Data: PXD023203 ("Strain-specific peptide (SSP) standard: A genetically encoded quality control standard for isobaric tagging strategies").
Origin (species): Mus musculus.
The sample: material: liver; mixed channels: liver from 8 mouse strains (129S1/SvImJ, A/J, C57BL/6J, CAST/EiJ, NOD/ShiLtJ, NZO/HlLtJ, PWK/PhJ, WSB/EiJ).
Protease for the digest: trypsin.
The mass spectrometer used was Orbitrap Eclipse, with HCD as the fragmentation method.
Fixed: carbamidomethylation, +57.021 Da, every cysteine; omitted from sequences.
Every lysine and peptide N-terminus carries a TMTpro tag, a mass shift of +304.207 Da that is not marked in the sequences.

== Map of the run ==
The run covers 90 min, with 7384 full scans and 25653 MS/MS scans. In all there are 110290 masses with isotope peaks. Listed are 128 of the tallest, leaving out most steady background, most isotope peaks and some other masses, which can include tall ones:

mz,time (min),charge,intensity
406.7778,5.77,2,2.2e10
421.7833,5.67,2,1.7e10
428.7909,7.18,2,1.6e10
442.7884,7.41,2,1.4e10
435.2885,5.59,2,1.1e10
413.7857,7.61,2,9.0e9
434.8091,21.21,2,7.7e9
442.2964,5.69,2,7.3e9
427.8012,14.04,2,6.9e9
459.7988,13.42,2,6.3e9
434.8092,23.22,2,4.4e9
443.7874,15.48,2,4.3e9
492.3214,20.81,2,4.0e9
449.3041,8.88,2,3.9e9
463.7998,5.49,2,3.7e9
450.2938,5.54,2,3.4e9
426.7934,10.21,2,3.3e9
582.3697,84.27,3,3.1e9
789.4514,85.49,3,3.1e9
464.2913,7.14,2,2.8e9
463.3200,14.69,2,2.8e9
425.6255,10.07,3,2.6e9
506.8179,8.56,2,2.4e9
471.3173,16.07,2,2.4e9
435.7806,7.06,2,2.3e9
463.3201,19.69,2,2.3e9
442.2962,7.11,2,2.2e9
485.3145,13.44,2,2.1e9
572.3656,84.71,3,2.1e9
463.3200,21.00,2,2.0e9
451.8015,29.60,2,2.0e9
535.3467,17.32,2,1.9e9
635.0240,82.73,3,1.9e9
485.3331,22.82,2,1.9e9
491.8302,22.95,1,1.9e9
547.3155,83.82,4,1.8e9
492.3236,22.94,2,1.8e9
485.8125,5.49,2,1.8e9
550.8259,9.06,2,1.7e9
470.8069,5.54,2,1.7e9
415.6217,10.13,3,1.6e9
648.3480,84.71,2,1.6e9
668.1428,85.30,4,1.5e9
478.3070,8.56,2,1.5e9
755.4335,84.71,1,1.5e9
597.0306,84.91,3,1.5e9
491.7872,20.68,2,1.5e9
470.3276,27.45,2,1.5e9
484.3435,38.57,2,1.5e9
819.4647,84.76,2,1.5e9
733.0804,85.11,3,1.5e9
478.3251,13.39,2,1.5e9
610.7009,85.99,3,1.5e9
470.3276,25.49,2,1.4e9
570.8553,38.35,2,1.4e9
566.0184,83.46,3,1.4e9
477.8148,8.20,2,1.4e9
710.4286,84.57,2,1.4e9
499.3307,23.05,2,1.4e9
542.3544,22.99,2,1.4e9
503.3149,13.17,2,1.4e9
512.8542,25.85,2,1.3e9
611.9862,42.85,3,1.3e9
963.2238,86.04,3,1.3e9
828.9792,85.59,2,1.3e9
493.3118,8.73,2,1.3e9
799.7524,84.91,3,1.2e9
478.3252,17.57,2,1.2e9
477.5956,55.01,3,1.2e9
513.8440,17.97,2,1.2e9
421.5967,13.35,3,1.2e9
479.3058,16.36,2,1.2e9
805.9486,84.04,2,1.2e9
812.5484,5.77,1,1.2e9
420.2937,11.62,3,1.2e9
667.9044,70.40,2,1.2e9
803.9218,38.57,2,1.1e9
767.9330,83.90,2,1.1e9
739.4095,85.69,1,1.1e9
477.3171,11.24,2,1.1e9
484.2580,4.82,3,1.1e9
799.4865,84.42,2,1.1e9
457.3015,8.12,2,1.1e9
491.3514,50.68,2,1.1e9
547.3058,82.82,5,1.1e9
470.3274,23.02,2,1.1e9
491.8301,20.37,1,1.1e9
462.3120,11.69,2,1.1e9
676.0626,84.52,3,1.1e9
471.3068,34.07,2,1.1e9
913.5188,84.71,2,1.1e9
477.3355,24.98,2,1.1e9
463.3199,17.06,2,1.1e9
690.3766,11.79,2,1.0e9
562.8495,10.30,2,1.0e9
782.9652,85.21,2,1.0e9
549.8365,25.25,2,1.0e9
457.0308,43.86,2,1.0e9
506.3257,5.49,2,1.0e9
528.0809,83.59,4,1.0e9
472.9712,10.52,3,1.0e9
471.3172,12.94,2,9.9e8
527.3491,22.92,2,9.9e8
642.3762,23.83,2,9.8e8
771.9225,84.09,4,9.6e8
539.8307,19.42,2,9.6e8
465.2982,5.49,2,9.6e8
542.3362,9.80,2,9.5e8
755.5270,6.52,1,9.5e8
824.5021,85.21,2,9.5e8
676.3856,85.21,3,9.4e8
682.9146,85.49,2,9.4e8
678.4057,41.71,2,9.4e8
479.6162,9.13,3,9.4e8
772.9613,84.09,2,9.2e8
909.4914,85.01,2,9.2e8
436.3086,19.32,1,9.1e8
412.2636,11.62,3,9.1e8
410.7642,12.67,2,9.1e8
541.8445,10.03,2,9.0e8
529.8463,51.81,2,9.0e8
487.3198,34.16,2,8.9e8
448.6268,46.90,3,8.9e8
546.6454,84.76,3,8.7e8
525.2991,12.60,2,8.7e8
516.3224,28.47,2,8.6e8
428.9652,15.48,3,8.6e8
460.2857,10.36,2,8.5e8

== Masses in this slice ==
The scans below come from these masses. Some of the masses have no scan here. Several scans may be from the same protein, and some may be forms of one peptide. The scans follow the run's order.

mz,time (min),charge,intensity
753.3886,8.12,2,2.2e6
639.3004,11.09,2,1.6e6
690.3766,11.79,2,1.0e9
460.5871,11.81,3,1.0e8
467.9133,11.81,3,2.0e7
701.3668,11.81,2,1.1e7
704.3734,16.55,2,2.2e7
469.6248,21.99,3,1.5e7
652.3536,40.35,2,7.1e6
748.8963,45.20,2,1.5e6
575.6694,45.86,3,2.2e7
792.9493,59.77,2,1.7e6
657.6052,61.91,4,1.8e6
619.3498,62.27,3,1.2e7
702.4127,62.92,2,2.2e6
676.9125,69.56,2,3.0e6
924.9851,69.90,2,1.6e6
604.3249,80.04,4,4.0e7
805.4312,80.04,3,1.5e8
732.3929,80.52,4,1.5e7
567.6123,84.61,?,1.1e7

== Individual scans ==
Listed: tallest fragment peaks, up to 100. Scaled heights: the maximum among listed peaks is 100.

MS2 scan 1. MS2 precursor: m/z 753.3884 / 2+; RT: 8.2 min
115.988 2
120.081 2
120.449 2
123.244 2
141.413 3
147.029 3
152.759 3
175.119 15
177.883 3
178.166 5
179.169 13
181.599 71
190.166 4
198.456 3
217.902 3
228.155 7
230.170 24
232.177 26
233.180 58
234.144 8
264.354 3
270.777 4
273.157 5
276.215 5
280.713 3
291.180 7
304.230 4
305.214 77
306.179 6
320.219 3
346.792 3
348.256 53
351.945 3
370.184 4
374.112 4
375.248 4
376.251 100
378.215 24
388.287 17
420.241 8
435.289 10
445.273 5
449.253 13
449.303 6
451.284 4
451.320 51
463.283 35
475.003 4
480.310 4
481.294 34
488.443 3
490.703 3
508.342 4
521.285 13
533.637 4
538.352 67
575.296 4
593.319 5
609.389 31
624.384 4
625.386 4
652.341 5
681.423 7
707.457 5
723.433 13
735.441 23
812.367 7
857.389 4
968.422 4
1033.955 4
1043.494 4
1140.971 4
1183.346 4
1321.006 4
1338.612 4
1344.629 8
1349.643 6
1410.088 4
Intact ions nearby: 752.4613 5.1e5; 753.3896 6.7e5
ID: ASGCCQSK
Estimated probability: 80%
Source protein: a variant or close relative of Aldehyde oxidase 1 (Aox1, O54754), if the peptide is right
Fragment ions:
451.320  y1
538.352  y2
1043.494  y6
376.251  b1
463.283  b2
968.422  b6
445.273  b2-H2O
348.256  a1
435.289  a2
305.214  tag ion

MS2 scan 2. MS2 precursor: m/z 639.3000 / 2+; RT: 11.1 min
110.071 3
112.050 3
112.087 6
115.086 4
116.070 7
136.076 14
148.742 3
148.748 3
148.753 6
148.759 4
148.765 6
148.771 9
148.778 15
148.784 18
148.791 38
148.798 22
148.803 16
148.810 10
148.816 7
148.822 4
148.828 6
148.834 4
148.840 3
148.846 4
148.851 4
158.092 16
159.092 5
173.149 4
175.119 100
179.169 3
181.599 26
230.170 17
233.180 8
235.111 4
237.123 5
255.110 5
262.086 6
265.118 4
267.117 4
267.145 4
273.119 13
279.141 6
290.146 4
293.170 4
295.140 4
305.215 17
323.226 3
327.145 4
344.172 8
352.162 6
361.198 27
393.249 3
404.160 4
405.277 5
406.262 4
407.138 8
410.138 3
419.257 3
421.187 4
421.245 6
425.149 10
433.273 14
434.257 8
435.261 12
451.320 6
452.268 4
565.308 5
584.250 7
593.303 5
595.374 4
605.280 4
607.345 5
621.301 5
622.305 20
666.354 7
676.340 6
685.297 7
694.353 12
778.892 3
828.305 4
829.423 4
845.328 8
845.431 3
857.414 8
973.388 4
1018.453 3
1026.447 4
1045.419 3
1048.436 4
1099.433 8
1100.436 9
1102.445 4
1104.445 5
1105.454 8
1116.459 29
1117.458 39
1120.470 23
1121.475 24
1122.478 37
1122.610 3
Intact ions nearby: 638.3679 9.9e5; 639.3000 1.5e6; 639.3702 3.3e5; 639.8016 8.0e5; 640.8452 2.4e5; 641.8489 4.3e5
ID: QCTYMDR
Estimated probability: 99%
Source protein: Phospholipase ABHD3 (Abhd3, Q91ZH7)
Fragment ions:
175.119  y1
290.146  y2
421.187  y3
584.250  y4
685.297  y5
845.328  y6
433.273  b1
593.303  b2
694.353  b3
857.414  b4
158.092  y1-NH3
273.119  y2-NH3
404.160  y3-NH3
828.305  y6-NH3
676.340  b3-H2O
405.277  a1
565.308  a2
666.354  a3
829.423  a4
407.138  int. CTY-H2O
410.138  int. YMD
425.149  int. CTY
112.087  Imm-R-NH3
136.076  Imm-Y
305.215  tag ion

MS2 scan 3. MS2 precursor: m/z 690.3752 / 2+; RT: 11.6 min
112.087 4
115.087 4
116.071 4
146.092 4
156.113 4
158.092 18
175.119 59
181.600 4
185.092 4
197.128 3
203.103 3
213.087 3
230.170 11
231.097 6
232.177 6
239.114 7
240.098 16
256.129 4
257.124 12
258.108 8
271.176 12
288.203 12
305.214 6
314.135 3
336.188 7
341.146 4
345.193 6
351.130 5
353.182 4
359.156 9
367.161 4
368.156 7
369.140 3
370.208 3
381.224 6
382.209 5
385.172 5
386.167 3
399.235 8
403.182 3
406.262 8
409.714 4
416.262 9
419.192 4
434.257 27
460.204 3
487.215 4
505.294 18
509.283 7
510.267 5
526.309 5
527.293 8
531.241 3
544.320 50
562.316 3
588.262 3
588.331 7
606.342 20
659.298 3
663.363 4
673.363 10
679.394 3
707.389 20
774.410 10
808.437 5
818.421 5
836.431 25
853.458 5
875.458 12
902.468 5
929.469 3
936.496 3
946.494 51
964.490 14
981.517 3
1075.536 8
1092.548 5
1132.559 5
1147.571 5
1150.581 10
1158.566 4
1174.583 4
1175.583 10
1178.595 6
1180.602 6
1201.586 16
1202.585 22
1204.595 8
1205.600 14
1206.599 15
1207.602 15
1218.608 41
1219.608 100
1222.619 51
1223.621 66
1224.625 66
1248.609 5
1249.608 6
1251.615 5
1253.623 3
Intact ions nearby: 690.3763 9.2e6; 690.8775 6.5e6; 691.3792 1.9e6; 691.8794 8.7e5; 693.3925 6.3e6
ID: EATTEQQLR
Estimated probability: 99%
Source protein: Betaine--homocysteine S-methyltransferase 1 (Bhmt, O35490)
Fragment ions:
175.119  y1
288.203  y2
416.262  y3
544.320  y4
673.363  y5
774.410  y6
875.458  y7
946.494  y8
434.257  b1
505.294  b2
606.342  b3
707.389  b4
836.431  b5
964.490  b6
1092.548  b7
158.092  y1-NH3
271.176  y2-NH3
399.235  y3-NH3
526.309  y4-H2O
527.293  y4-NH3
929.469  y8-NH3
588.331  b3-H2O
818.421  b5-H2O
406.262  a1
679.394  a4
808.437  a5
936.496  a6
341.146  int. TEQ-H2O
359.156  int. TEQ
368.156  int. EQQ-H2O
370.208  int. QQL
386.167  int. EQQ
403.182  int. ATTE
460.204  int. TTEQ
487.215  int. TEQQ
112.087  Imm-R-NH3
305.214  tag ion

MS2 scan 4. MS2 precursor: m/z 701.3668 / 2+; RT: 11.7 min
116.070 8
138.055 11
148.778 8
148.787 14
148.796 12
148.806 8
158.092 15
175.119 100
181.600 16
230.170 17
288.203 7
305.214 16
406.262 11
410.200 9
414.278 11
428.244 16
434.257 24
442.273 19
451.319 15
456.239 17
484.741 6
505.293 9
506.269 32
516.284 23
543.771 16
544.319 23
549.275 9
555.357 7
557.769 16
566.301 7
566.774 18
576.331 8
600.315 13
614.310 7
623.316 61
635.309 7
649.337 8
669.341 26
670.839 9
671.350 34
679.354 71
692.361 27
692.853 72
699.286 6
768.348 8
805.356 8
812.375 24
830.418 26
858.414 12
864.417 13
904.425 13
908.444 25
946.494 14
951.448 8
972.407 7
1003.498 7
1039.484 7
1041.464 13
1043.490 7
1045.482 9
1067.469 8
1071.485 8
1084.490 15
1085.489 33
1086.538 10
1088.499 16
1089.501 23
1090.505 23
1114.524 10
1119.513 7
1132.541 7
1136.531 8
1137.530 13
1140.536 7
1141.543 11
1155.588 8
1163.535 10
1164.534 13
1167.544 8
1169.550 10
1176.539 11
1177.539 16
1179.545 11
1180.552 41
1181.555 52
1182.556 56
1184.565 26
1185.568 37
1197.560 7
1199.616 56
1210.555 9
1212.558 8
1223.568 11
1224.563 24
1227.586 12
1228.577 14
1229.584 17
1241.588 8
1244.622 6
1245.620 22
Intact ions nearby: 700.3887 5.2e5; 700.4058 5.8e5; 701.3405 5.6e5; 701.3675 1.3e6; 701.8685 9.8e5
Relative to scan 3, the neutral mass is about 21.98 Da heavier. Shared peaks include scan 3's b1, b2, y1, y2 and y4. Shifted by that mass: scan 3's b5 to 858.414, b7 to 1114.524.
ID: EATTEQQLR with a sodium ion in place of a proton (+21.982 Da); the site is not settled
Estimated probability: 90%
Source protein: Betaine--homocysteine S-methyltransferase 1 (Bhmt, O35490)
Fragment ions:
175.119  y1
288.203  y2
544.319  y4
484.741  y8++
434.257  b1
505.293  b2
858.414  b5
1114.524  b7
158.092  y1-NH3
951.448  y8-NH3
406.262  a1
830.418  a5
1086.538  a7
692.361  precursor-H2O++
692.853  precursor-NH3++
305.214  tag ion

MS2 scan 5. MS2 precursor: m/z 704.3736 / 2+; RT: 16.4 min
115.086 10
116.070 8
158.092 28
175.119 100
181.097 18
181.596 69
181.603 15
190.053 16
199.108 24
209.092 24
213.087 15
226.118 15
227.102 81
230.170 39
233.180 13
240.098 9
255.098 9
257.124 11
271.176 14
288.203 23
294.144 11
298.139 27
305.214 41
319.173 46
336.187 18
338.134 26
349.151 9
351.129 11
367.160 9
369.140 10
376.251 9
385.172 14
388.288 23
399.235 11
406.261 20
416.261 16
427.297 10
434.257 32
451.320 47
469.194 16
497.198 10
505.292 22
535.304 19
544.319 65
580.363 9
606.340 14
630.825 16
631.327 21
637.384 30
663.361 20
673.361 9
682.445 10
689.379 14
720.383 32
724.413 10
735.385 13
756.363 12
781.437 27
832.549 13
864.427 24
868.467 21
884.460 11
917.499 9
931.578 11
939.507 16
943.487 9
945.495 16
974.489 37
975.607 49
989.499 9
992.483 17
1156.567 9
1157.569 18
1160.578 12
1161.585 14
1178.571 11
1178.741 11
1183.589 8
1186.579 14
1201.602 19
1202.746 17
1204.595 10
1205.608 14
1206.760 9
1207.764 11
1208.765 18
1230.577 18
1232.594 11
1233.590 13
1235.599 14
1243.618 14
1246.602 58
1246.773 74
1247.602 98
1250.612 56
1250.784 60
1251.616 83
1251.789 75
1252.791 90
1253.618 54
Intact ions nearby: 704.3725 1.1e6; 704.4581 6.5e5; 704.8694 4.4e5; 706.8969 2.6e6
Compared with scan 3, this peptide measures about 28.00 Da heavier. The peaks in common include that scan's b1, b2, b3, y1, y2, y3, y4 and y5. Moved by the same mass: that scan's b4 to 735.385, b5 to 864.427, b6 to 992.483, y8 to 974.489.
ID: EATT[+27.9949]EQQLR
Estimated probability: 85%
Source protein: Betaine--homocysteine S-methyltransferase 1 (Bhmt, O35490)
Fragment ions:
175.119  y1
288.203  y2
416.261  y3
544.319  y4
673.361  y5
974.489  y8
434.257  b1
505.292  b2
606.340  b3
735.385  b4
864.427  b5
992.483  b6
158.092  y1-NH3
271.176  y2-NH3
399.235  y3-NH3
406.261  a1
305.214  tag ion

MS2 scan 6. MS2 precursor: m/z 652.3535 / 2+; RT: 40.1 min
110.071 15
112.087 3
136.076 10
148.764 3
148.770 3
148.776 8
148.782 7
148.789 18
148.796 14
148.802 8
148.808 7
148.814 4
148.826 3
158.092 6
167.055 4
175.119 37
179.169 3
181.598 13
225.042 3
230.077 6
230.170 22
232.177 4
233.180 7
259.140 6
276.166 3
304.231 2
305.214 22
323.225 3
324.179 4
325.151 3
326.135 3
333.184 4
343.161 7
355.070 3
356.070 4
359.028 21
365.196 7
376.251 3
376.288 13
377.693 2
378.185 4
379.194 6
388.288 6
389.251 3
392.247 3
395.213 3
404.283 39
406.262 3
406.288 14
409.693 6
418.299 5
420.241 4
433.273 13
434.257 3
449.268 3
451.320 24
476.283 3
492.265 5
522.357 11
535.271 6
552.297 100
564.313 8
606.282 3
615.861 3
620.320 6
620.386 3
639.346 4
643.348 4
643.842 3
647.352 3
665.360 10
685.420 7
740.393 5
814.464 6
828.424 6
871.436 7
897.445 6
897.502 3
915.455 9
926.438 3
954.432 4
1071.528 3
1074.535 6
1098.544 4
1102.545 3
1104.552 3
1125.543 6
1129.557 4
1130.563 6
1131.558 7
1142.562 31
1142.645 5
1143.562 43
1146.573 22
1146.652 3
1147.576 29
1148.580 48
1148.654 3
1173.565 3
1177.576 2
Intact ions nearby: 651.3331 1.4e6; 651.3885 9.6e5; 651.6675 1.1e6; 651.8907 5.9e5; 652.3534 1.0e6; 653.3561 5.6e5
ID: QMTYSLTR
Estimated probability: 99%
Source protein: Mitochondrial dicarboxylate carrier (Slc25a10, Q9QZD8)
Fragment ions:
175.119  y1
276.166  y2
389.251  y3
476.283  y4
639.346  y5
740.393  y6
871.436  y7
433.273  b1
564.313  b2
665.360  b3
828.424  b4
915.455  b5
158.092  y1-NH3
259.140  y2-NH3
647.352  b3-H2O
897.445  b5-H2O
643.348  precursor-H2O++
643.842  precursor-NH3++
112.087  Imm-R-NH3
136.076  Imm-Y
305.214  tag ion

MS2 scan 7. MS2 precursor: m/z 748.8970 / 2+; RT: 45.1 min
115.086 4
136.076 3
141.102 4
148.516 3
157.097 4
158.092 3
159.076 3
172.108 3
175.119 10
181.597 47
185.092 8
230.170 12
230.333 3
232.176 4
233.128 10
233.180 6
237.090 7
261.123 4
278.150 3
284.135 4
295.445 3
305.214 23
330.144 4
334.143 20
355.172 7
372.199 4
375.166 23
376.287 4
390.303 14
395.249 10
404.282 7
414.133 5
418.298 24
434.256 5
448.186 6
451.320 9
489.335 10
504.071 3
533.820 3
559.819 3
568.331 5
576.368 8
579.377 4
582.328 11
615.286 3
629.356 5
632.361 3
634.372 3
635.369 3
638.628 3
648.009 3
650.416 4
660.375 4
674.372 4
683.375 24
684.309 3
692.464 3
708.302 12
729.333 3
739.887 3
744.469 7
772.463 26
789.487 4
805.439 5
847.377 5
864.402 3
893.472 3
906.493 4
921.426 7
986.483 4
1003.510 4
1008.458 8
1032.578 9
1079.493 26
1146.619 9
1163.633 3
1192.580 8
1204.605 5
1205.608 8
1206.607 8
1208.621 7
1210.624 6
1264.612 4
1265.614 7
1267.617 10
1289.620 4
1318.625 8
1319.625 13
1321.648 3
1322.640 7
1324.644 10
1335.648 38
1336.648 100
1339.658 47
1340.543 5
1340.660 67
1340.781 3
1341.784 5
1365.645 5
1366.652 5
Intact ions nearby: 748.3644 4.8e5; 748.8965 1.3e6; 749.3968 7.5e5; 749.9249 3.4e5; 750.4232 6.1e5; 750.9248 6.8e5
ID: IASGRPYNPSM
Estimated probability: 99%
Source protein: Betaine--homocysteine S-methyltransferase 1 (Bhmt, O35490)
Fragment ions:
237.090  y2
334.143  y3
448.186  y4
708.302  y6
864.402  y7
921.426  y8
1008.458  y9
1079.493  y10
418.298  b1
489.335  b2
576.368  b3
789.487  b5
395.249  b5++
582.328  b8++
674.372  b10++
847.377  y7-NH3
772.463  b5-NH3
1032.578  b7-NH3
1146.619  b8-NH3
390.303  a1
739.887  precursor-H2O++
372.199  int. ASGR
375.166  int. PYN
136.076  Imm-Y
305.214  tag ion

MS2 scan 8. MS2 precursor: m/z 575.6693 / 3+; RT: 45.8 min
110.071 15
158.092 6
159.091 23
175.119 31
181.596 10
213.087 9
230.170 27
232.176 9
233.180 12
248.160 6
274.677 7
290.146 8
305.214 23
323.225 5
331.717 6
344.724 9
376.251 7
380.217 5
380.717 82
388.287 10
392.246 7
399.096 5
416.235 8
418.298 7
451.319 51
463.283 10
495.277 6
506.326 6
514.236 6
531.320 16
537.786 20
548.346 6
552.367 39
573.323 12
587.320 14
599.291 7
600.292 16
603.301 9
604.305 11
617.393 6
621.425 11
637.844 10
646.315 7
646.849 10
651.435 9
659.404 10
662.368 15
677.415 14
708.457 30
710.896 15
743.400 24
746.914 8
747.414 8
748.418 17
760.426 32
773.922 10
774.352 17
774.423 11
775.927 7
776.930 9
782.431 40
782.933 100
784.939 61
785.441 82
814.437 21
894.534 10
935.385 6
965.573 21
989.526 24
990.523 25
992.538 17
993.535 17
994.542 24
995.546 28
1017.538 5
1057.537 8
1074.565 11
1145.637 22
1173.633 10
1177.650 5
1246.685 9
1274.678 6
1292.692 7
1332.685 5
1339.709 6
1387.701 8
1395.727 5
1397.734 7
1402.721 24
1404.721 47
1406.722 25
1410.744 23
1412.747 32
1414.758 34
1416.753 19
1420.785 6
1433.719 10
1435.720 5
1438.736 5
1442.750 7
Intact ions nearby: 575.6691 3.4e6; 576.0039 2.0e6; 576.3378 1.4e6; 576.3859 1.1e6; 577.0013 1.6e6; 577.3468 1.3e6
ID: SRPDAWGVTK
Estimated probability: 99%
Source protein: Betaine--homocysteine S-methyltransferase 1 (Bhmt, O35490)
Fragment ions:
451.319  y1
552.367  y2
651.435  y3
708.457  y4
894.534  y5
965.573  y6
1177.650  y8
392.246  b1
548.346  b2
274.677  b2++
760.426  b4
380.717  b4++
416.235  b5++
1017.538  b6
1074.565  b7
537.786  b7++
1173.633  b8
587.320  b8++
1274.678  b9
637.844  b9++
531.320  b2-NH3
743.400  b4-NH3
814.437  b5-NH3
1057.537  b7-NH3
1145.637  a8
1246.685  a9
159.091  Imm-W
305.214  tag ion

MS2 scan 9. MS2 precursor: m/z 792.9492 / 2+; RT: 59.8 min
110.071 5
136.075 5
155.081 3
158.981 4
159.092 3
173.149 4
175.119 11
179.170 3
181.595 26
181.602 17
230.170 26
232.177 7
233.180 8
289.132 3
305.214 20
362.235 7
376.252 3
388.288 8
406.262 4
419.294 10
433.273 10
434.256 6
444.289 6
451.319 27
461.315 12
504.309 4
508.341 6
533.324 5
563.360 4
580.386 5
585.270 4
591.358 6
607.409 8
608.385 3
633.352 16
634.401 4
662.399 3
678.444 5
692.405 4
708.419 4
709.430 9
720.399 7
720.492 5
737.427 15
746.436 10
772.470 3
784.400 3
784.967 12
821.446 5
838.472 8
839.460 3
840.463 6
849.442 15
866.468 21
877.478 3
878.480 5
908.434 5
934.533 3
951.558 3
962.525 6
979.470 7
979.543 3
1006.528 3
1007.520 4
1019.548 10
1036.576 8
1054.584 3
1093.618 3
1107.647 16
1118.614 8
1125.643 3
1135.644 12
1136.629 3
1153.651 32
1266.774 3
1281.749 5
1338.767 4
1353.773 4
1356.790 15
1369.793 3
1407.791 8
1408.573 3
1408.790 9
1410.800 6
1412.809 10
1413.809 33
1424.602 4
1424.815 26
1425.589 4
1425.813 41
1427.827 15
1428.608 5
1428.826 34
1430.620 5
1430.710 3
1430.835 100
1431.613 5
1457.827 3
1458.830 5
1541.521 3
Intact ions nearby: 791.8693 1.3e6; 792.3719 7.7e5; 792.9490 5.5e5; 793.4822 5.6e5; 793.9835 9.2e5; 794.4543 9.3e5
ID: GAAELMQ[+0.9840]QK
Estimated probability: 75%
Lower-ranked matches: GAAELMQQ[+0.9840]K (15%)
Same sequence; the site is what is uncertain.
Source protein: Betaine--homocysteine S-methyltransferase 1 (Bhmt, O35490)
Fragment ions, assuming the first:
451.319  y1
708.419  y3
839.460  y4
362.235  b1
433.273  b2
504.309  b3
633.352  b4
746.436  b5
877.478  b6
1006.528  b7
821.446  y4-H2O
305.214  tag ion

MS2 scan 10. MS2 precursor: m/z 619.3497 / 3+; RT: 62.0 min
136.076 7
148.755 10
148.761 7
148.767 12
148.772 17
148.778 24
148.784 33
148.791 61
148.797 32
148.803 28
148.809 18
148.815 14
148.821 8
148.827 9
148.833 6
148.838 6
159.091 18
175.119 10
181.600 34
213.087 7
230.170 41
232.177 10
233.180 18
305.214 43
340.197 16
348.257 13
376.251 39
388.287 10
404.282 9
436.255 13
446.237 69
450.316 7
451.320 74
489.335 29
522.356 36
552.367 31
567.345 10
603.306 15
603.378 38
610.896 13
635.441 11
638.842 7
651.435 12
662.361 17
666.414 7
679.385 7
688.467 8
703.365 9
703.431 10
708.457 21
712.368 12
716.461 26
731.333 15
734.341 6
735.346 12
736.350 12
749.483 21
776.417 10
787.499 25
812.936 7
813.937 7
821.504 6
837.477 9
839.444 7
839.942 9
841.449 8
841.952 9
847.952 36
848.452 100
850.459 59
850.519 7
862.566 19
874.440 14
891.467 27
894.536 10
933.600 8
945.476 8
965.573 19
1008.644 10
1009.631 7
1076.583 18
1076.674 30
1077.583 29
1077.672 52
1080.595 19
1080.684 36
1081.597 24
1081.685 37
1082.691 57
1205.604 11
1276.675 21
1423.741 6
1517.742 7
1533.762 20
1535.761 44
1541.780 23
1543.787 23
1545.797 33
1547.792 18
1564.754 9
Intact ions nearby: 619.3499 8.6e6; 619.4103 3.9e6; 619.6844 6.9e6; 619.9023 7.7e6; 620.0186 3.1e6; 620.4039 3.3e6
Relative to scan 8, the neutral mass is about 131.04 Da heavier. Shared peaks include that scan's y1, y2, y3, y4, y5 and y6. Shifted by that mass, divided by the ion's charge: that scan's b2 to 679.385 (b3 here), b2++ to 340.197 (b3++ here), b4 to 891.467 (b5 here), b4++ to 446.237 (b5++ here), b7 to 1205.604 (b8 here).
ID: MSRPDAWGVTK
Estimated probability: 99%
Source protein: Betaine--homocysteine S-methyltransferase 1 (Bhmt, O35490)
Fragment ions:
451.320  y1
552.367  y2
651.435  y3
708.457  y4
894.536  y5
965.573  y6
1080.595  y7
436.255  b1
679.385  b3
340.197  b3++
891.467  b5
446.237  b5++
1205.604  b8
603.306  b8++
703.365  b10++
662.361  b3-NH3
874.440  b5-NH3
945.476  b6-NH3
159.091  Imm-W
305.214  tag ion
1081.597  y7 13C

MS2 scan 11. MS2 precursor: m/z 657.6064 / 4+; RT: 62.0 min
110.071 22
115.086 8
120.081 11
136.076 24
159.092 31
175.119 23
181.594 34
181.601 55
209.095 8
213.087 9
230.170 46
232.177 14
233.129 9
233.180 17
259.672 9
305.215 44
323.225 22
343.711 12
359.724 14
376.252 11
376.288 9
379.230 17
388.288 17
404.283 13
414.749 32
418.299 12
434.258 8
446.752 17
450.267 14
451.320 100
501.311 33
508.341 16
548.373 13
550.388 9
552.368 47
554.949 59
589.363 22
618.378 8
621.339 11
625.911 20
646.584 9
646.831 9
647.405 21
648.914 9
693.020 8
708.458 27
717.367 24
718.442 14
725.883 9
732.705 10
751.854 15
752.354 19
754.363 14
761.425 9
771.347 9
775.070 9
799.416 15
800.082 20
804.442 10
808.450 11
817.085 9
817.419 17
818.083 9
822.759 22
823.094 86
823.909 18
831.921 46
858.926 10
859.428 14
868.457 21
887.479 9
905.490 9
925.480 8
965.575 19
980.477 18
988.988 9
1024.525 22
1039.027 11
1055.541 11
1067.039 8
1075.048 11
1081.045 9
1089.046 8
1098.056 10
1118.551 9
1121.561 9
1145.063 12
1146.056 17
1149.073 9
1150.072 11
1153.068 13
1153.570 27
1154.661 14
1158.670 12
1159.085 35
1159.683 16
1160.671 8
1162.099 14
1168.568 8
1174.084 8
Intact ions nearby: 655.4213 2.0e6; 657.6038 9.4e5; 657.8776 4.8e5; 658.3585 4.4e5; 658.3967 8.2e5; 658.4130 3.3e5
Compared with scan 10, the neutral mass is about 771.37 Da heavier. The peaks in common include that scan's y1, y2, y4 and y6. Shifted by that mass, divided by the ion's charge: that scan's b3++ to 725.883 (b10++ here), b5++ to 831.921 (b12++ here), b8++ to 988.988 (b15++ here), b10++ to 1089.046 (b17++ here).
ID: GRPYNPSMSRPDAWGVTK
Estimated probability: 99%
Source protein: Betaine--homocysteine S-methyltransferase 1 (Bhmt, O35490)
Fragment ions:
451.320  y1
552.368  y2
708.458  y4
965.575  y6
868.457  y13++
925.480  y14++
1055.541  y16++
259.672  b2++
446.752  b5++
725.883  b10++
831.921  b12++
554.949  b12+++
988.988  b15++
1089.046  b17++
501.311  b2-NH3
761.425  b4-NH3
717.367  b10-NH3++
858.926  b13-NH3++
980.477  b15-NH3++
136.076  Imm-Y
159.092  Imm-W
305.215  tag ion
859.428  b13-NH3++ 13C

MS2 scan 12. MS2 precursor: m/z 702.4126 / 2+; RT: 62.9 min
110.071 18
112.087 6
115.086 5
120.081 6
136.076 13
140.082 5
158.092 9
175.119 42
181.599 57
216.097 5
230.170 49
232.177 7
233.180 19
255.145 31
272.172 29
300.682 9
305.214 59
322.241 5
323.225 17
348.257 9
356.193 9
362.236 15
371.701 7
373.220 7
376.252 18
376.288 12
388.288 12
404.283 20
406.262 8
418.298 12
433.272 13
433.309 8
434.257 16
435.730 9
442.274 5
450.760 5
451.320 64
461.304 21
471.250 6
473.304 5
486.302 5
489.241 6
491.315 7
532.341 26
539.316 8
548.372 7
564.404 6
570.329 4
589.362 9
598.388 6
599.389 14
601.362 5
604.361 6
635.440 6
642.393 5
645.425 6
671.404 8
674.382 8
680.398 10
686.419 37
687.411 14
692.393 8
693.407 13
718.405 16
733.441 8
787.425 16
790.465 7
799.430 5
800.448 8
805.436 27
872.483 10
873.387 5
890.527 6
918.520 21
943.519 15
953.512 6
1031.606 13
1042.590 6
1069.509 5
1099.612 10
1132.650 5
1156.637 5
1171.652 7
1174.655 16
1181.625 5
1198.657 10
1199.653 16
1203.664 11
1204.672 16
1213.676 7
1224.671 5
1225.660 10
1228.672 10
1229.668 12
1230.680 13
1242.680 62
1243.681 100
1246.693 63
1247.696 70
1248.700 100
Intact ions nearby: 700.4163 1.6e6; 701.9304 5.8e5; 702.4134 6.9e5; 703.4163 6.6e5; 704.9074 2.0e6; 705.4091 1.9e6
ID: GVAGESLLTPR
Estimated probability: 99%
Source protein: Phospholipase ABHD3 (Abhd3, Q91ZH7)
Fragment ions:
175.119  y1
272.172  y2
373.220  y3
486.302  y4
599.389  y5
686.419  y6
872.483  y8
943.519  y9
1042.590  y10
362.236  b1
461.304  b2
532.341  b3
589.362  b4
718.405  b5
805.436  b6
918.520  b7
1031.606  b8
1132.650  b9
158.092  y1-NH3
255.145  y2-NH3
356.193  y3-NH3
787.425  b6-H2O
433.309  a2
890.527  a7
693.407  precursor-H2O++
112.087  Imm-R-NH3
305.214  tag ion

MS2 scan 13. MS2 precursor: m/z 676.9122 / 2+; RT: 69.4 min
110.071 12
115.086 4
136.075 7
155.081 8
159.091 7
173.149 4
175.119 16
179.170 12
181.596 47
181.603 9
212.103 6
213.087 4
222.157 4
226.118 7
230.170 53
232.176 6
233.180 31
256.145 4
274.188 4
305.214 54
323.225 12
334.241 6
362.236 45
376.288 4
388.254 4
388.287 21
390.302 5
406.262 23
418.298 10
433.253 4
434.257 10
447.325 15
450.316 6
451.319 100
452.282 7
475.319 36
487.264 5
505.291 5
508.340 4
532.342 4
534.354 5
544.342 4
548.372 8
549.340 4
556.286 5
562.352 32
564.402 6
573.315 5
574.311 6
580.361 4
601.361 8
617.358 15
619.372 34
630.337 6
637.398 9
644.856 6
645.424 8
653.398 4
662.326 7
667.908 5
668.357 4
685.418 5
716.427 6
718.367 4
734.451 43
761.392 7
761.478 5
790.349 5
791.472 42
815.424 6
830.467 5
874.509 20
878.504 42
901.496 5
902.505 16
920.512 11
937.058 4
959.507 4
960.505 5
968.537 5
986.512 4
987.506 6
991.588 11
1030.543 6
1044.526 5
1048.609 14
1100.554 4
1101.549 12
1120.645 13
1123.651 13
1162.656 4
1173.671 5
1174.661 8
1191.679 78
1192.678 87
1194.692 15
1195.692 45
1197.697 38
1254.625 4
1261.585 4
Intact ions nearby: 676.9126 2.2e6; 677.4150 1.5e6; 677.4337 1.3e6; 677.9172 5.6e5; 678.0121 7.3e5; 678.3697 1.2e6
ID: GISGPWK
Estimated probability: 99%
Source protein: Aldehyde oxidase 1 (Aox1, O54754)
Fragment ions:
451.319  y1
637.398  y2
734.451  y3
791.472  y4
878.504  y5
991.588  y6
362.236  b1
475.319  b2
562.352  b3
619.372  b4
716.427  b5
902.505  b6
544.342  b3-H2O
601.361  b4-H2O
334.241  a1
447.325  a2
534.354  a3
874.509  a6
667.908  precursor-H2O++
159.091  Imm-W
305.214  tag ion

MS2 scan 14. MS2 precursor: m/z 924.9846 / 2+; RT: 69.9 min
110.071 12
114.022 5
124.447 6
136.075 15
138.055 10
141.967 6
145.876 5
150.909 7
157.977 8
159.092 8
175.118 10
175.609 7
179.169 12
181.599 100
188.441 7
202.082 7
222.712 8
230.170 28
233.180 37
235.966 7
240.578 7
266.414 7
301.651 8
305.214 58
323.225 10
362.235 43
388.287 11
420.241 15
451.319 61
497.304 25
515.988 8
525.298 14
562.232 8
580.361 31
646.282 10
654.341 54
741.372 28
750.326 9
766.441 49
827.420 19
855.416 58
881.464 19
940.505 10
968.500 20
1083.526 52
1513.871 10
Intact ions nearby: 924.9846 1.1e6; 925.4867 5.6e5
ID: GYESNIDWEK
Estimated probability: 99%
Source protein: Aldehyde oxidase 1 (Aox1, O54754)
Fragment ions:
451.319  y1
580.361  y2
766.441  y3
881.464  y4
362.235  b1
525.298  b2
654.341  b3
741.372  b4
855.416  b5
968.500  b6
1083.526  b7
497.304  a2
827.420  a5
940.505  a6
202.082  int. SN
136.075  Imm-Y
159.092  Imm-W
305.214  tag ion

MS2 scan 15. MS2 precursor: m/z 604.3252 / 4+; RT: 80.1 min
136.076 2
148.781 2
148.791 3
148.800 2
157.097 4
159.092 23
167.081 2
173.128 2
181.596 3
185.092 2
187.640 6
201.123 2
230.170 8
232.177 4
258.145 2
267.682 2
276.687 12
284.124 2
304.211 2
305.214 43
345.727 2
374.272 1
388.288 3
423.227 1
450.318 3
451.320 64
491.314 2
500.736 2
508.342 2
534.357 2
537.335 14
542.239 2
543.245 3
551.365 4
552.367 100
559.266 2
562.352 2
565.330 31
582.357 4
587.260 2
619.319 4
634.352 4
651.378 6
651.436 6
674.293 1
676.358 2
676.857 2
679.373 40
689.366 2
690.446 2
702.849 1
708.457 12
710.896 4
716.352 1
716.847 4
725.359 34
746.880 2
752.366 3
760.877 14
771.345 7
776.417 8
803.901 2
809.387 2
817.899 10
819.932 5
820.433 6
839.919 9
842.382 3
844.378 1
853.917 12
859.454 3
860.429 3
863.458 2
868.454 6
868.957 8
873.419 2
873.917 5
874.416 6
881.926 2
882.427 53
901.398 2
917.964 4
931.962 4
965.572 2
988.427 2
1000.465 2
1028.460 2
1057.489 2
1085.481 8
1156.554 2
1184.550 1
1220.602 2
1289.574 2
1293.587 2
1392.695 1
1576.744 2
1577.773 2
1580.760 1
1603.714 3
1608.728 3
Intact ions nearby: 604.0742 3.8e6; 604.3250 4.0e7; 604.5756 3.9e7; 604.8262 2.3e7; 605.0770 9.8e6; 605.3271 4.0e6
Against scan 11, the neutral mass is about 213.12 Da lighter. Recurring here: that scan's y1, y2, y4, y6 and y13++. Shifted by that mass, divided by the ion's charge: that scan's b10++ to 619.319 (b8++ here), b12++ to 725.359 (b10++ here), b15++ to 882.427 (b13++ here).
ID: PYNPSMSRPDAWGVTK
Estimated probability: 99%
Source protein: Betaine--homocysteine S-methyltransferase 1 (Bhmt, O35490)
Fragment ions:
451.320  y1
552.367  y2
276.687  y2++
651.436  y3
708.457  y4
965.572  y6
710.896  y10++
819.932  y12++
868.454  y13++
565.330  b2
679.373  b3
863.458  b5
619.319  b8++
725.359  b10++
760.877  b11++
853.917  b12++
882.427  b13++
931.962  b14++
534.357  y2-H2O
267.682  y2-H2O++
690.446  y4-H2O
345.727  y4-H2O++
859.454  y13-H2O++
1220.602  b8-NH3
716.352  b10-H2O++
716.847  b10-NH3++
752.366  b11-NH3++
873.419  b13-H2O++
873.917  b13-NH3++
374.272  a1
537.335  a2
651.378  a3
157.097  int. GV
167.081  int. PS-H2O
173.128  int. VT-CO
185.092  int. PS
201.123  int. VT
258.145  int. GVT
284.124  int. PDA
559.266  int. PSMSR
136.076  Imm-Y
159.092  Imm-W
305.214  tag ion
820.433  y12++ 13C
868.957  y13++ 13C
874.416  b13-NH3++ 13C

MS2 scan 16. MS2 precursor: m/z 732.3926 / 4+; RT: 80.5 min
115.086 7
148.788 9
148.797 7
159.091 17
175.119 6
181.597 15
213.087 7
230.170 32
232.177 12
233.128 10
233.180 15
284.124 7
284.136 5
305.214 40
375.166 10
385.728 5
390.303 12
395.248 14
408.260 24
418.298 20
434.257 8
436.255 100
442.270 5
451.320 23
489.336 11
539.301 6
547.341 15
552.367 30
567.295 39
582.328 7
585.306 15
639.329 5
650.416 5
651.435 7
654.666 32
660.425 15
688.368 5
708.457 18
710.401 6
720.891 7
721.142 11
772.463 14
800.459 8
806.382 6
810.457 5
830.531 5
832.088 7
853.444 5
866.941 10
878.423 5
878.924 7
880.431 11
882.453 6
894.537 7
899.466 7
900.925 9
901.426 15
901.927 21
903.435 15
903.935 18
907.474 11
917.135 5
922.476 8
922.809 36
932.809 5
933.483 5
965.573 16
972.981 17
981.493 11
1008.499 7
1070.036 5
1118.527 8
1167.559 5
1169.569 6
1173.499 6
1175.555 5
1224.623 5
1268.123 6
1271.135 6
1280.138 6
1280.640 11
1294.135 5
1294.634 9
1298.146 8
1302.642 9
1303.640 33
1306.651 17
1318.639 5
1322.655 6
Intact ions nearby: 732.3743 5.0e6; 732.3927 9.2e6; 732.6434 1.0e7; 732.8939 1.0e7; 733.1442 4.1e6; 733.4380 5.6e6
Against scan 11, the neutral mass is about 299.14 Da heavier. The peaks in common include that scan's y1, y2, y4 and y6. Shifted by that mass, divided by the ion's charge: scan 11's b12++ to 981.493 (b15++ here), b12+++ to 654.666 (b15+++ here).
ID: IASGRPYNPS[+27.9949]MSRPDAWGVTK
Estimated probability: 80%
Lower-ranked matches: IASGRPYNPSMS[+27.9949]RPDAWGVTK (10%)
Same sequence; the site is what is uncertain.
Source protein: Betaine--homocysteine S-methyltransferase 1 (Bhmt, O35490)
Fragment ions, assuming the first:
451.320  y1
552.367  y2
651.435  y3
708.457  y4
894.537  y5
965.573  y6
882.453  y13++
418.298  b1
489.336  b2
395.248  b5++
582.328  b8++
688.368  b10++
981.493  b15++
654.666  b15+++
772.463  b5-NH3
866.941  b13-NH3++
972.981  b15-NH3++
1008.499  b16-NH3++
390.303  a1
284.124  int. PDA
375.166  int. PYN
159.091  Imm-W
305.214  tag ion

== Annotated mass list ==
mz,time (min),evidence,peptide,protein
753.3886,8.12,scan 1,ASGCCQSK (uncertain),"a variant or close relative of Aox1, if the peptide is right"
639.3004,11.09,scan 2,QCTYMDR,Abhd3
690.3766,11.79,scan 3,EATTEQQLR,Bhmt
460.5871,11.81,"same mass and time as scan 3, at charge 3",EATTEQQLR,Bhmt
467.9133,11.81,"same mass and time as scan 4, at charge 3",EATTEQQLR + a sodium ion in place of a proton (+21.982 Da) (site open),Bhmt
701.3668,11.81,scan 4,"EATTEQQLR plus a sodium ion in place of a proton (+21.982 Da), site not determined",Bhmt
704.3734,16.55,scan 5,EATT[+27.9949]EQQLR,Bhmt
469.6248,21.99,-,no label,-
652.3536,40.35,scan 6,QMTYSLTR,Slc25a10
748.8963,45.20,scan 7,IASGRPYNPSM,Bhmt
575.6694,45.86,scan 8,SRPDAWGVTK,Bhmt
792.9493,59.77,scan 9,GAAELMQ[+0.9840]QK (site uncertain),Bhmt
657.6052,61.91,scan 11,GRPYNPSMSRPDAWGVTK,Bhmt
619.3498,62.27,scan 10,MSRPDAWGVTK,Bhmt
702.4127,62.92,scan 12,GVAGESLLTPR,Abhd3
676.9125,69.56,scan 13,GISGPWK,Aox1
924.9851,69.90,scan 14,GYESNIDWEK,Aox1
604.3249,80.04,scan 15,PYNPSMSRPDAWGVTK,Bhmt
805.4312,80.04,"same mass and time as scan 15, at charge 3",PYNPSMSRPDAWGVTK,Bhmt
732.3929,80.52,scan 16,IASGRPYNPS[+27.9949]MSRPDAWGVTK (site uncertain),Bhmt
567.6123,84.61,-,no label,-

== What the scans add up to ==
- Scans 2 and 12: 2 peptides of Phospholipase ABHD3 (Abhd3, Q91ZH7). These scans cover residues 178-188 and 386-392 of its 411 residues.
- Scans 3, 4, 5, 7, 8, 9, 10, 11, 15 and 16: 8 peptides of Betaine--homocysteine S-methyltransferase 1 (Bhmt, O35490). These scans cover residues 357-395 of its 407 residues.
- Scans 13 and 14: 2 peptides of Aldehyde oxidase 1 (Aox1, O54754). These scans cover residues 1139-1148 and 1290-1296 of its 1333 residues. Scan 1 may belong here too.